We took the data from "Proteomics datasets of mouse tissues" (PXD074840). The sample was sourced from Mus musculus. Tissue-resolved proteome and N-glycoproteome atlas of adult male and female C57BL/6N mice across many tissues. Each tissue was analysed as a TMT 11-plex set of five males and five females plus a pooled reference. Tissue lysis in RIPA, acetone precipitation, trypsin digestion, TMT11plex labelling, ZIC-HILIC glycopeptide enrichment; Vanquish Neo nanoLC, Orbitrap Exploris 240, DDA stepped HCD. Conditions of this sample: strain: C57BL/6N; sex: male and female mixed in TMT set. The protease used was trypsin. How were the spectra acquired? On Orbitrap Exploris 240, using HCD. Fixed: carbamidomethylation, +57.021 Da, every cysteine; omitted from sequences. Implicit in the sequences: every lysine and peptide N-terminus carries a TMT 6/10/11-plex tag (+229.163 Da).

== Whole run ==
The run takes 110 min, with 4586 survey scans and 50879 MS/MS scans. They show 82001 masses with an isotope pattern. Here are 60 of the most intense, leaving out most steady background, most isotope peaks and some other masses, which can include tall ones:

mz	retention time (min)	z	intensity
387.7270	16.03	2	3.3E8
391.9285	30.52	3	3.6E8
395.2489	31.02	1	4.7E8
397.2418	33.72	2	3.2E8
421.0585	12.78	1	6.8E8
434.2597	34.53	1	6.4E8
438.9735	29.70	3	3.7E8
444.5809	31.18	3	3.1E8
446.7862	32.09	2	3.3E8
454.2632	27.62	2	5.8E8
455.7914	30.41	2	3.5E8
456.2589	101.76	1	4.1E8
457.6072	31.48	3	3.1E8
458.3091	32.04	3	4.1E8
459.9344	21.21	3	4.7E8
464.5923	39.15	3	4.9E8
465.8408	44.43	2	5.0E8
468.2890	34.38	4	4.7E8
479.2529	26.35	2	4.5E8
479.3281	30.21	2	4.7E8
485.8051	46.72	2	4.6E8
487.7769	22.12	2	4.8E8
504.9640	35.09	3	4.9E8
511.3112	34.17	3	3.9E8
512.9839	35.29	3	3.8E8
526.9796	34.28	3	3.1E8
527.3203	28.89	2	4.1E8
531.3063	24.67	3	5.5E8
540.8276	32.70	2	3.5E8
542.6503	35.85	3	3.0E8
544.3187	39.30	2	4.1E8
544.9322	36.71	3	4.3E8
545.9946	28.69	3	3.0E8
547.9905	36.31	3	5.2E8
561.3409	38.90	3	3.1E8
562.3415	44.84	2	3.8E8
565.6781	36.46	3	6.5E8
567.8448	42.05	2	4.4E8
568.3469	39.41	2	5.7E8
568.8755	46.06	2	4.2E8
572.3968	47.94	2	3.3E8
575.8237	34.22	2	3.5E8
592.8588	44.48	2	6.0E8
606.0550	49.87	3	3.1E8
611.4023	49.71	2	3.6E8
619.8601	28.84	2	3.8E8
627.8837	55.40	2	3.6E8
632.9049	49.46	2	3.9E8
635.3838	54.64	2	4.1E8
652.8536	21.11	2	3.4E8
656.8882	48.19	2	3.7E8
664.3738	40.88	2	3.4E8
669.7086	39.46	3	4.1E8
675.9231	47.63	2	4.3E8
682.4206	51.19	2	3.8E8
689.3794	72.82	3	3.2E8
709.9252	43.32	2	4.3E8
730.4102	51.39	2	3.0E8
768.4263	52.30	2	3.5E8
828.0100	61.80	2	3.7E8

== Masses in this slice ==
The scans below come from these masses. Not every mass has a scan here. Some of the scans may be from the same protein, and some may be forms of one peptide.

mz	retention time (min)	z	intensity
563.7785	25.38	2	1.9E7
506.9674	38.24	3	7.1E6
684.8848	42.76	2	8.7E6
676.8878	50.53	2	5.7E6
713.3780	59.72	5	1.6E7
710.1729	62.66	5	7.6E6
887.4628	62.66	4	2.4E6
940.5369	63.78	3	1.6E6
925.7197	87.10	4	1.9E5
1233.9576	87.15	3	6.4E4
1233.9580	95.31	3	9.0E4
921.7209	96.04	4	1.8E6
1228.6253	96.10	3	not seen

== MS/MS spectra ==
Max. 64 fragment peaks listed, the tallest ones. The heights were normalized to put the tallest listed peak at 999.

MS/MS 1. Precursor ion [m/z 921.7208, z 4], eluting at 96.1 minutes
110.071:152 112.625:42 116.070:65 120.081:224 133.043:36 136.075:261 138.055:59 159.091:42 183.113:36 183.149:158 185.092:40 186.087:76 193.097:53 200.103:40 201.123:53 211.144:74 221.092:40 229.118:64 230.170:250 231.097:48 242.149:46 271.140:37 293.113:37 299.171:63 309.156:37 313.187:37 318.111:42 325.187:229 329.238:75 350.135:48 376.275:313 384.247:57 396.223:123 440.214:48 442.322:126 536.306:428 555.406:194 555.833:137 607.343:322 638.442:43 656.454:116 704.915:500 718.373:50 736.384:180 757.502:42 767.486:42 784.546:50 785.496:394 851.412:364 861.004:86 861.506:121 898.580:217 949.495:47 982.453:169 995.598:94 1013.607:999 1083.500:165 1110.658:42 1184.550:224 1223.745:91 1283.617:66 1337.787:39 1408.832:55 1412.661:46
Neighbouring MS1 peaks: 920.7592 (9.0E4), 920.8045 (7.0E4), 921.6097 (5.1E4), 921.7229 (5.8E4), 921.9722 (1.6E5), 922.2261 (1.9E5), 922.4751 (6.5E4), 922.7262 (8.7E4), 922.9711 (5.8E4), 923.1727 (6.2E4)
Assigned peaks: 1013.607: b7, 536.306: y2, 785.496: b5, 851.412: y5, 607.343: y3, 376.275: y1, 136.075: imm. Y, 230.170: tag ion, 325.187: int. PIN, 1184.550: y8, 898.580: b6, 555.406: b3, 736.384: y4, 982.453: y6, 1083.500: y7, 183.149: int. PI-CO, 442.322: b2, 396.223: int. PINA, 656.454: b4, 995.598: b7-H2O, 1223.745: b9, 186.087: int. NA, 329.238: b1, 211.144: int. PI, 1283.617: y9, 229.118: int. ID, 299.171: int. INA, 1408.832: b11, 201.123: int. VT, 193.097: int. GY-CO, 718.373: y4-H2O, 440.214: int. DPIN, 231.097: int. TE, 350.135: int. EGY, 1412.661: y10, 242.149: int. LQ, 638.442: b4-H2O, 318.111: int. MEG, 757.502: a5, 1110.658: b8, 767.486: b5-H2O, 200.103: int. QA, 221.092: int. GY, 1337.787: b10, 313.187: int. ALQ, 271.140: int. QAA, 293.113: int. YE, 183.113: int. VT-H2O, 133.043: imm. C(cam)
Leading candidate: VIITEIDPINALQAAMEGYEVTTMDEACK 99%
Source protein: Adenosylhomocysteinase (Ahcy, P50247)

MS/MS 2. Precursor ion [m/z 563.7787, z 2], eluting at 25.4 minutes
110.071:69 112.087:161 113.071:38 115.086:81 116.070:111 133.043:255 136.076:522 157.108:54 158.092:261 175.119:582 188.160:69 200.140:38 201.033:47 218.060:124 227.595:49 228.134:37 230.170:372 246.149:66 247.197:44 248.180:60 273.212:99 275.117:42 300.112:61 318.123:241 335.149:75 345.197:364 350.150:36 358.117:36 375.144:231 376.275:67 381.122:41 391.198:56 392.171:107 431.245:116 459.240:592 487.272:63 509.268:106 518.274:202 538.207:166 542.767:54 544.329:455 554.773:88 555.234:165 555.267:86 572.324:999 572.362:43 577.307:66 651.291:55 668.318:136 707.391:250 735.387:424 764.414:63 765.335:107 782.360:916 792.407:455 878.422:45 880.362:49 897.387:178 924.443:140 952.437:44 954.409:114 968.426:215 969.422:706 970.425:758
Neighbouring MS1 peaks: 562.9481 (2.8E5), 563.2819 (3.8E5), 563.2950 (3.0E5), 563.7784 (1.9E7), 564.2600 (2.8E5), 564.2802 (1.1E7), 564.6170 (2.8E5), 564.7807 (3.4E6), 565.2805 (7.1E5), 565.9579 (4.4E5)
Assigned peaks: 572.324: b3, 782.360: y6, 459.240: b2, 175.119: y1, 136.076: imm. Y, 544.329: a3, 792.407: b5, 735.387: b4, 230.170: tag ion, 345.197: b1, 158.092: y1-NH3, 133.043: imm. C(cam), 707.391: a4, 318.123: y2-NH3, 375.144: y3-NH3, 538.207: y4-NH3, 555.234: y4, 112.087: imm. R-NH3, 924.443: a6, 668.318: y5, 218.060: int. GC, 431.245: a2, 392.171: y3, 765.335: y6-NH3, 554.773: prec-H2O 2+, 555.267: prec-NH3 2+, 335.149: y2, 764.414: a5, 391.198: int. NLY, 651.291: y5-NH3, 157.108: y1-H2O, 952.437: b6, 381.122: int. YGC, 200.140: int. NL-CO, 228.134: int. NL
Leading candidate: DNLYGCR 99%
Source protein: Adenosylhomocysteinase (Ahcy, P50247)

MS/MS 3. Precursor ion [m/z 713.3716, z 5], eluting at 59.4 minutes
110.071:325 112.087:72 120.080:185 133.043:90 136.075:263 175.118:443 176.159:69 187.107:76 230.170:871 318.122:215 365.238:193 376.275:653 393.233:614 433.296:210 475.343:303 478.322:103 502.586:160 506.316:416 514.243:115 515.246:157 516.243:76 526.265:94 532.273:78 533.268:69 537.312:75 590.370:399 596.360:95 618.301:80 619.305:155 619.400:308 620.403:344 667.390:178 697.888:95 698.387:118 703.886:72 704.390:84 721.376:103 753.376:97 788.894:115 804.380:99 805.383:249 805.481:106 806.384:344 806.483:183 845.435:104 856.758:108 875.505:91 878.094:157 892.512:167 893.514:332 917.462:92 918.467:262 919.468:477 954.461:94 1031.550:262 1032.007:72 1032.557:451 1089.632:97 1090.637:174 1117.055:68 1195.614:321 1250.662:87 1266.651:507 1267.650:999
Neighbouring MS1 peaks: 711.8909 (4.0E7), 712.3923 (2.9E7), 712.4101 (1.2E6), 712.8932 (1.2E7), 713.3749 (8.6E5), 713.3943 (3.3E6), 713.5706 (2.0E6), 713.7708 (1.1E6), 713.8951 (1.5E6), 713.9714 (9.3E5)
Assigned peaks: 230.170: tag ion, 376.275: y1, 590.370: y3, 110.071: imm. H, 475.343: y2, 120.080: imm. F, 502.586: b8 3+, 878.094: b18 3+, 788.894: b9 2+, 845.435: b10 2+, 753.376: b8 2+, 526.265: b9 3+, 133.043: imm. C(cam), 1032.007: b13 2+, 1117.055: b15 2+
Leading candidate: HFEQM[Oxidation]KDDAIVCNIGHFDVEIDVK 90%
Source protein: Adenosylhomocysteinase (Ahcy, P50247)
Further peaks fit a co-eluting peptide: YIIWSPVCR (2+), giving 175.118: y1, 506.316: b2, 618.301: y5, 619.400: b3, 804.380: y6, 805.481: b4, 892.512: b5, 917.462: y7

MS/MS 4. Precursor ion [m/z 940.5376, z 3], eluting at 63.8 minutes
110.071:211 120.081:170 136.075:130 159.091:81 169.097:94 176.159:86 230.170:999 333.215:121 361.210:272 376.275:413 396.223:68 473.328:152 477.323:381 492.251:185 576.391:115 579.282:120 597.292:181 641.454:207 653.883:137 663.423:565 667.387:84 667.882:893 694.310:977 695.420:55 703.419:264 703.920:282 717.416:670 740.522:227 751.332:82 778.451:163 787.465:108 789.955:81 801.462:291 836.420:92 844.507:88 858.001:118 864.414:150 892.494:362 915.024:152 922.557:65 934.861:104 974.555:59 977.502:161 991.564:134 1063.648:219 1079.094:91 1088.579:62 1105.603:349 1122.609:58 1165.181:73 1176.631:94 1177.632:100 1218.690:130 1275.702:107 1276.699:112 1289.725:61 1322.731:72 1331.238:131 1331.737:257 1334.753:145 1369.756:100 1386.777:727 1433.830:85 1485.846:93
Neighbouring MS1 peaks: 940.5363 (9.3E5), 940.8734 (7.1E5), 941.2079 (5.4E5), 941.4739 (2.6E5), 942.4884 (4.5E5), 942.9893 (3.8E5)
Assigned peaks: 230.170: tag ion, 694.310: b4, 667.882: b8 2+, 1386.777: y11, 717.416: b9 2+, 663.423: y4, 376.275: y1, 477.323: y2, 892.494: y6, 1105.603: y8, 801.462: b11 2+, 361.210: b1, 1063.648: y16 2+, 641.454: int. GILK, 492.251: b2, 778.451: y5, 977.502: b7, 915.024: b13 2+, 864.414: b6, 1334.753: b8, 991.564: y7, 1218.690: y9, 333.215: a1, 579.282: b3, 858.001: b12 2+, 576.391: y3, 934.861: prec-NH3 3+, 1369.756: y11-NH3, 169.097: int. PA, 1485.846: y12, 836.420: a6, 1079.094: b16 2+, 1433.830: b9, 751.332: b5, 396.223: int. PAIN, 1088.579: y8-NH3, 1289.725: y10, 1122.609: b17 2+
Leading candidate: MMSN[Deamidated]GILKVPAINVNDSVTK 99%
Source protein: Adenosylhomocysteinase (Ahcy, P50247)

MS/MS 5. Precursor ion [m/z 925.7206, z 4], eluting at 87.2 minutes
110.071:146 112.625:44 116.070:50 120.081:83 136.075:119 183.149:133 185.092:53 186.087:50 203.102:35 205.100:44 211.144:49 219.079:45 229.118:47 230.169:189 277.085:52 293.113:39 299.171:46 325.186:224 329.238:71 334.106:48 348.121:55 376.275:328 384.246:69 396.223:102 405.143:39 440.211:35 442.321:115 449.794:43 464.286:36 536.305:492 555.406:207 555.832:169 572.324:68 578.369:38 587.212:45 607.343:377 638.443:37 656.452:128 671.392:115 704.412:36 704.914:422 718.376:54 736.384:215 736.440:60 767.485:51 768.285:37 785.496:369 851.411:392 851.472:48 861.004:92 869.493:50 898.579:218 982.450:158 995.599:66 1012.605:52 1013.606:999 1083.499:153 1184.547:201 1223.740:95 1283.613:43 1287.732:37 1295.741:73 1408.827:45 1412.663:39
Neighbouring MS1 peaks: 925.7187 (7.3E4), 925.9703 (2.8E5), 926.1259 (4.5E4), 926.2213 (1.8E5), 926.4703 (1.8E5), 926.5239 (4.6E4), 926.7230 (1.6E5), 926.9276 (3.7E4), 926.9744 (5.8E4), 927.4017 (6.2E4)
Against scan 1, the neutral mass is about 16.00 Da heavier. Shared peaks include that scan's y3, y4, y5, y6, y7, y8, y9 and y10.
Assigned peaks: 1013.606: b7, 536.305: y2, 851.411: y5, 607.343: y3, 785.496: b5, 376.275: y1, 325.186: int. PIN, 898.579: b6, 736.384: y4, 555.406: b3, 1184.547: y8, 230.169: tag ion, 982.450: y6, 1083.499: y7, 183.149: int. PI-CO, 656.452: b4, 136.075: imm. Y, 442.321: b2, 396.223: int. PINA, 1223.740: b9, 329.238: b1, 995.599: b7-H2O, 348.121: int. AM[Oxidation]E, 718.376: y4-H2O, 185.092: int. TT-H2O, 277.085: int. M[Oxidation]E, 767.485: b5-H2O, 186.087: int. NA, 211.144: int. PI, 334.106: int. M[Oxidation]EG, 229.118: int. ID, 299.171: int. INA, 219.079: int. AM[Oxidation], 1408.827: b11, 1283.613: y9, 405.143: int. AM[Oxidation]EG, 1412.663: y10, 293.113: int. YE, 638.443: b4-H2O, 440.211: int. DPIN, 203.102: int. TT
Leading candidate: VIITEIDPINALQAAM[Oxidation]EGYEVTTMDEACK 99%
Source protein: Adenosylhomocysteinase (Ahcy, P50247)
Further peaks fit a co-eluting peptide: QVDVPTLTGAFGILASHVPTLQVLRPGLVVVHTEDGTTTK (5+), giving 572.324: b3, 578.369: y3, 671.392: b4, 736.440: y5, 869.493: b6

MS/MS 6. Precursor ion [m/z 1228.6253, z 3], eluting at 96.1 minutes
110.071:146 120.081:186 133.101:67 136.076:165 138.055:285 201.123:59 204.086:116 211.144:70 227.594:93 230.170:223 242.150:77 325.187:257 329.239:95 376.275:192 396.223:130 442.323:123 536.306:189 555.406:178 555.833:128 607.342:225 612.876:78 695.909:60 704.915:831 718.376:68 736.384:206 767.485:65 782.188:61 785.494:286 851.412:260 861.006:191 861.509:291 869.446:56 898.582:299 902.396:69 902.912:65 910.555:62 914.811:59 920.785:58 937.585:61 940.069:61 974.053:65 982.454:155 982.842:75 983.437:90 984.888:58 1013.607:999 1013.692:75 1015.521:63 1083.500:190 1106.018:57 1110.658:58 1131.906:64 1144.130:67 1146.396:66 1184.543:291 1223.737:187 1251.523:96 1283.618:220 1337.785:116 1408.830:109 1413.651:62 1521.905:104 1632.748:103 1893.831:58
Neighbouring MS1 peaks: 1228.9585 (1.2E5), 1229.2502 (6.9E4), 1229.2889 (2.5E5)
The same neutral mass as scan 1, in a different charge state and at about the same time. The peaks in common include scan 1's y2, y3, y4, y5, y6, y7, y8 and y9.
Assigned peaks: 1013.607: b7, 898.582: b6, 1184.543: y8, 785.494: b5, 851.412: y5, 325.187: int. PIN, 607.342: y3, 230.170: tag ion, 1283.618: y9, 736.384: y4, 376.275: y1, 1083.500: y7, 536.306: y2, 1223.737: b9, 555.406: b3, 136.076: imm. Y, 982.454: y6, 396.223: int. PINA, 442.323: b2, 1337.785: b10, 1408.830: b11, 1521.905: b12, 1632.748: y12, 329.239: b1, 242.150: int. LQ, 211.144: int. PI, 718.376: y4-H2O, 767.485: b5-H2O, 201.123: int. VT, 1110.658: b8
Leading candidate: VIITEIDPINALQAAMEGYEVTTMDEACK 99%
Source protein: Adenosylhomocysteinase (Ahcy, P50247)

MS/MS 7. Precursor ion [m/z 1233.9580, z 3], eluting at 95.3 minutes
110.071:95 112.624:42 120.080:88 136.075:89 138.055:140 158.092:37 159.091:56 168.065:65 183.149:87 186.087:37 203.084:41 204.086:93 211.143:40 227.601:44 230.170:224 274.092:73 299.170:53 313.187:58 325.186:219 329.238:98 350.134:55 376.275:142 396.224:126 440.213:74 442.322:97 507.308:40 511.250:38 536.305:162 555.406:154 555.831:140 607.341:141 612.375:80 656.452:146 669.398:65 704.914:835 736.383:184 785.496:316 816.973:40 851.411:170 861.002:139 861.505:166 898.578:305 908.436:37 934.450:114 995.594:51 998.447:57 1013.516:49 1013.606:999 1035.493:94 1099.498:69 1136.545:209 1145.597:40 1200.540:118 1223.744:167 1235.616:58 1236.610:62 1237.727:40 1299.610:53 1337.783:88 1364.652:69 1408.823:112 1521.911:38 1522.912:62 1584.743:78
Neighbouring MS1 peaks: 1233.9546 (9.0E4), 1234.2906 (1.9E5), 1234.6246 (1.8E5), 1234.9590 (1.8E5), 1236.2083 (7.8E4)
Same neutral mass as scan 5, at another charge, but 8 min later. A modification may sit on another residue here, which would move the fragments between the two sites. The peaks in common include scan 5's b7, b9, b11, y1, y2, y3, y4 and y5.
Assigned peaks: 1013.606: b7, 785.496: b5, 898.578: b6, 230.170: tag ion, 325.186: int. PIN, 1136.545: y8-CH4SO, 736.383: y4, 851.411: y5, 1223.744: b9, 536.305: y2, 555.406: b3, 656.452: b4, 376.275: y1, 607.341: y3, 396.224: int. PINA, 1200.540: y8, 934.450: y6-CH4SO, 1408.823: b11, 329.238: b1, 442.322: b2, 1035.493: y7-CH4SO, 136.075: imm. Y, 1337.783: b10, 183.149: int. PI-CO, 1584.743: y12-CH4SO, 440.213: int. DPIN, 1099.498: y7, 1364.652: y10-CH4SO, 1522.912: b12 M+1, 1236.610: y9-CH4SO M+1, 1235.616: y9-CH4SO, 313.187: int. ALQ, 998.447: y6, 350.134: int. EGY, 1299.610: y9, 299.170: int. INA, 995.594: b7-H2O, 203.084: int. AM, 211.143: int. PI, 1521.911: b12, 186.087: int. NA, 158.092: int. NA-CO
Leading candidate: VIITEIDPINALQAAMEGYEVTTM[Oxidation]DEACK 99%
Source protein: Adenosylhomocysteinase (Ahcy, P50247)

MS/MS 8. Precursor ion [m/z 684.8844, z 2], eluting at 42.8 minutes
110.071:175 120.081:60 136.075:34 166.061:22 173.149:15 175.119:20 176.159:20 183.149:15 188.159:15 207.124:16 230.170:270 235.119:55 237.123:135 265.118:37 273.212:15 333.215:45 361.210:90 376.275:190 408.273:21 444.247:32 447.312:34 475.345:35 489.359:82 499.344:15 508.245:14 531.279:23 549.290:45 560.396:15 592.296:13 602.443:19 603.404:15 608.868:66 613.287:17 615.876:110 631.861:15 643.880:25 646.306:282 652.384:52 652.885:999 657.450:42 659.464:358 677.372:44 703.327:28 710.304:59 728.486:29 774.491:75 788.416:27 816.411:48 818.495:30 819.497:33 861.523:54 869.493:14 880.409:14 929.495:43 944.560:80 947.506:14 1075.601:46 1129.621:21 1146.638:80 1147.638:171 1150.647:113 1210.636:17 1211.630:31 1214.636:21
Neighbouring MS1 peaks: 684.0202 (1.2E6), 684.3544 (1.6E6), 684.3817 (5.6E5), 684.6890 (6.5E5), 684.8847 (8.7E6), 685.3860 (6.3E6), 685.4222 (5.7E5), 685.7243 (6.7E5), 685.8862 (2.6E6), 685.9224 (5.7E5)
Assigned peaks: 652.885: prec-CH4SO 2+, 659.464: y4, 646.306: b4-CH4SO, 230.170: tag ion, 376.275: y1, 361.210: b1, 489.359: y2, 944.560: y7-CH4SO, 774.491: y5, 710.304: b4, 861.523: y6, 816.411: b6-CH4SO, 333.215: a1, 929.495: b7-CH4SO, 444.247: b2-CH4SO, 703.327: b5-CH4SO, 531.279: b3-CH4SO, 602.443: y3, 508.245: b2, 880.409: b6
Leading candidate: MM[Oxidation]SN[Deamidated]GILK 95%
Source protein: Adenosylhomocysteinase (Ahcy, P50247)

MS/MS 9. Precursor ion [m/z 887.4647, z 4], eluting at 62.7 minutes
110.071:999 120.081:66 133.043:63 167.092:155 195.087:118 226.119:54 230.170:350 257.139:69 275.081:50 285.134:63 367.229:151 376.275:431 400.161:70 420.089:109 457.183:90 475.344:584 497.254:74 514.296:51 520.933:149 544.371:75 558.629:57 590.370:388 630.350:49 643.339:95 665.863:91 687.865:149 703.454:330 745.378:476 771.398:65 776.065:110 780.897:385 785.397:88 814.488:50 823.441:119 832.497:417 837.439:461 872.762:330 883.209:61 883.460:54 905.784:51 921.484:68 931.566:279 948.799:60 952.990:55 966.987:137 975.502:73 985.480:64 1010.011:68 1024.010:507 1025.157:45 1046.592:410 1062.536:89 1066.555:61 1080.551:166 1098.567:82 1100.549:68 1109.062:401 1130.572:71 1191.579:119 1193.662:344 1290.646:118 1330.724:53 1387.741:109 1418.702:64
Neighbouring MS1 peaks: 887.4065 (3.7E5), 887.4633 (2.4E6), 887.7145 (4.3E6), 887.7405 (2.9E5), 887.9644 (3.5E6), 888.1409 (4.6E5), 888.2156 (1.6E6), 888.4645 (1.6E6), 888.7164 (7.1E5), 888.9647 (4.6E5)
Relative to scan 3, the neutral mass is about 15.99 Da lighter. Recurring here: scan 3's y1, y2 and y3. Moved by the same mass, divided by the ion's charge: scan 3's b8 2+ to 745.378, b8 3+ to 497.254, b9 2+ to 780.897, b9 3+ to 520.933, b10 2+ to 837.439.
Assigned peaks: 110.071: imm. H, 475.344: y2, 1024.010: b13 2+, 745.378: b8 2+, 837.439: b10 2+, 376.275: y1, 832.497: y5, 1046.592: y7, 1109.062: b15 2+, 590.370: y3, 780.897: b9 2+, 230.170: tag ion, 1193.662: y8, 703.454: y4, 872.762: b18 3+, 931.566: y6, 1080.551: b14 2+, 167.092: int. GH-CO, 367.229: b1, 520.933: b9 3+, 687.865: b7 2+, 966.987: b12 2+, 195.087: int. GH, 1387.741: y10, 643.339: b3, 665.863: y9 2+, 457.183: int. GHFD, 785.397: b16 3+, 497.254: b8 3+, 400.161: int. HFD, 257.139: int. HF-CO, 1100.549: b15-NH3 2+, 120.081: imm. F, 771.398: b4, 285.134: int. HF, 133.043: imm. C(cam), 883.209: prec-NH3 4+, 948.799: b20 3+, 558.629: b10 3+, 883.460: prec-NH3 4+ M+1, 1330.724: y9, 514.296: b2, 905.784: b19 3+, 275.081: int. CN, 814.488: y5-H2O, 630.350: b6 2+
Leading candidate: HFEQMKDDAIVCNIGHFDVEIDVK 99%
Source protein: Adenosylhomocysteinase (Ahcy, P50247)

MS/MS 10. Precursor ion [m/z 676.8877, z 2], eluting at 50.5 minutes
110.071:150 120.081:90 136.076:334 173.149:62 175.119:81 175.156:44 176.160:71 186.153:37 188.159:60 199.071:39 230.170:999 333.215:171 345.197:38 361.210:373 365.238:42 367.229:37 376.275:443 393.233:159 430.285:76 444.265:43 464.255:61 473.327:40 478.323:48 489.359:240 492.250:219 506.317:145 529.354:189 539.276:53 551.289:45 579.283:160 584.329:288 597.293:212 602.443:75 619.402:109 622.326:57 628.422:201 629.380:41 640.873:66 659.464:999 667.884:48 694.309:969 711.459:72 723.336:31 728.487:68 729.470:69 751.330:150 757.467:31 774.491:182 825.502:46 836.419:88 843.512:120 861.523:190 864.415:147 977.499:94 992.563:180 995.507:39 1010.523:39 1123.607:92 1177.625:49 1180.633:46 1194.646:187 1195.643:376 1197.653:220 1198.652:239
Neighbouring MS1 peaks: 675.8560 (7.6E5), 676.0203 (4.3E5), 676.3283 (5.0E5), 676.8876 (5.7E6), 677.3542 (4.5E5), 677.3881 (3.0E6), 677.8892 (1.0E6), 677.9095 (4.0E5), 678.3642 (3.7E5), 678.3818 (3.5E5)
Compared with scan 8, this peptide measures about 15.99 Da lighter. Shared peaks include that scan's b1, y1, y2, y3, y4, y5 and y6. Shifted by that mass: scan 8's b2 to 492.250, b4 to 694.309, b6 to 864.415.
Assigned peaks: 230.170: tag ion, 659.464: y4, 694.309: b4, 376.275: y1, 361.210: b1, 489.359: y2, 492.250: b2, 861.523: y6, 774.491: y5, 992.563: y7, 333.215: a1, 579.283: b3, 751.330: b5, 864.415: b6, 843.512: y6-H2O, 977.499: b7, 836.419: a6, 602.443: y3, 464.255: a2, 667.884: prec-H2O 2+, 551.289: a3, 723.336: a5, 757.467: y5-NH3
Leading candidate: MMSN[Deamidated]GILK 99%
Source protein: Adenosylhomocysteinase (Ahcy, P50247)

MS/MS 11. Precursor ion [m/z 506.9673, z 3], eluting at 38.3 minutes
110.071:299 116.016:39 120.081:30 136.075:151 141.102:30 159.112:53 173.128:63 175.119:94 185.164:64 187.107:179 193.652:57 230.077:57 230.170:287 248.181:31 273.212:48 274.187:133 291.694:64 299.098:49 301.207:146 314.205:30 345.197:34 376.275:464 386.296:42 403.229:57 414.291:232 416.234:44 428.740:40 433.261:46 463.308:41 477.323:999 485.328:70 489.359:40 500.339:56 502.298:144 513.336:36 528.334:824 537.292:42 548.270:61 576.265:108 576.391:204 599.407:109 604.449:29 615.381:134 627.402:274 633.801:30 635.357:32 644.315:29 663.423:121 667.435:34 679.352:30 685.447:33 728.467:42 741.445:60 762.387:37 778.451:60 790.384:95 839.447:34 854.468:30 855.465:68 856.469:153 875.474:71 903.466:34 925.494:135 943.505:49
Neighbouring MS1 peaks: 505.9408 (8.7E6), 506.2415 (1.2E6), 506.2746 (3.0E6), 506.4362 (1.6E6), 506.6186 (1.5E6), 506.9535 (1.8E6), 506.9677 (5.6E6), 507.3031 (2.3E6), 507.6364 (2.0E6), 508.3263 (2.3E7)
Compared with scan 4, the neutral mass is about 1300.71 Da lighter. Shared peaks include that scan's y1, y2, y3, y4 and y5.
Assigned peaks: 477.323: y2, 528.334: b3, 376.275: y1, 230.170: tag ion, 627.402: b4, 414.291: b2, 576.391: y3, 187.107: int. SV, 856.469: b6, 301.207: b1, 925.494: b7-H2O, 663.423: y4, 599.407: a4, 875.474: y6-NH3, 778.451: y5, 741.445: b5, 230.077: int. ND, 500.339: a3, 159.112: int. SV-CO, 943.505: b7, 273.212: a1, 386.296: a2, 839.447: b6-NH3
Leading candidate: AINVNDSVTK 99%
Source protein: Adenosylhomocysteinase (Ahcy, P50247)

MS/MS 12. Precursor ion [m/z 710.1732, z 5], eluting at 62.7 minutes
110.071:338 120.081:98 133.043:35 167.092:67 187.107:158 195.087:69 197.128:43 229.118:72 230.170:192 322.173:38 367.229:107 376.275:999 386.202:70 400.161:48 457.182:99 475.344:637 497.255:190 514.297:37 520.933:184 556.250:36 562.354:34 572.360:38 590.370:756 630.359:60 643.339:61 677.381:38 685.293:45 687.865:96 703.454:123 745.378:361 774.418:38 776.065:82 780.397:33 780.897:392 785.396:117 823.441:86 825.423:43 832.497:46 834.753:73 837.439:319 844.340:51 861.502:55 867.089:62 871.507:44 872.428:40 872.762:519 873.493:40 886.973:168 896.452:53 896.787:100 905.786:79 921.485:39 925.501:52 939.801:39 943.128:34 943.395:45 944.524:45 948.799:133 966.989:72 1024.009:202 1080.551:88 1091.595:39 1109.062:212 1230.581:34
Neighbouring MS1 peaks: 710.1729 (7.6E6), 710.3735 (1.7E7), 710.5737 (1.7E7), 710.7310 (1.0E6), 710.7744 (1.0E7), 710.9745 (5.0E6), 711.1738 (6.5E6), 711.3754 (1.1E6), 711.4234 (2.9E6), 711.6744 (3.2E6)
Same neutral mass as scan 9, at another charge and at about the same time. Shared peaks include that scan's b18 3+, b19 3+, b20 3+, y1, y2, y3, y4 and y5.
Assigned peaks: 376.275: y1, 590.370: y3, 475.344: y2, 872.762: b18 3+, 780.897: b9 2+, 745.378: b8 2+, 110.071: imm. H, 837.439: b10 2+, 1109.062: b15 2+, 1024.009: b13 2+, 230.170: tag ion, 497.255: b8 3+, 520.933: b9 3+, 886.973: b11 2+, 948.799: b20 3+, 703.454: y4, 785.396: b16 3+, 367.229: b1, 457.182: int. GHFD, 120.081: imm. F, 687.865: b7 2+, 1080.551: b14 2+, 905.786: b19 3+, 966.989: b12 2+, 229.118: int. VE, 386.202: b4 2+, 195.087: int. GH, 167.092: int. GH-CO, 643.339: b3, 400.161: int. HFD, 832.497: y5, 322.173: b3 2+, 572.360: y3-H2O, 514.297: b2, 133.043: imm. C(cam)
Leading candidate: HFEQMKDDAIVCNIGHFDVEIDVK 99%
Source protein: Adenosylhomocysteinase (Ahcy, P50247)

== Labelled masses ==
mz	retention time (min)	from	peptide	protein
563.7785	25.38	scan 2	DNLYGCR	Ahcy
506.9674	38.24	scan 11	AINVNDSVTK	Ahcy
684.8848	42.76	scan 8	MM[Oxidation]SN[Deamidated]GILK	Ahcy
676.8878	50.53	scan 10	MMSN[Deamidated]GILK	Ahcy
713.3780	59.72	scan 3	HFEQM[Oxidation]KDDAIVCNIGHFDVEIDVK	Ahcy
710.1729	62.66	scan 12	HFEQMKDDAIVCNIGHFDVEIDVK	Ahcy
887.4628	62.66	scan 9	HFEQMKDDAIVCNIGHFDVEIDVK	Ahcy
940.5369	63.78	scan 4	MMSN[Deamidated]GILKVPAINVNDSVTK	Ahcy
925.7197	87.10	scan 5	VIITEIDPINALQAAM[Oxidation]EGYEVTTMDEACK	Ahcy
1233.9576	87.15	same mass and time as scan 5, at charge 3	VIITEIDPINALQAAM[Oxidation]EGYEVTTMDEACK	Ahcy
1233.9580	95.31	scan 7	VIITEIDPINALQAAMEGYEVTTM[Oxidation]DEACK	Ahcy
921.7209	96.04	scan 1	VIITEIDPINALQAAMEGYEVTTMDEACK	Ahcy
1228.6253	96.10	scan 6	VIITEIDPINALQAAMEGYEVTTMDEACK	Ahcy

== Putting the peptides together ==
- Scans 1, 2, 3, 4, 5, 6, 7, 8, 9, 10, 11 and 12: 6 peptides of Adenosylhomocysteinase (Ahcy, P50247). These scans cover residues 167-186, 190-196, 239-267 and 286-309 of its 432 residues.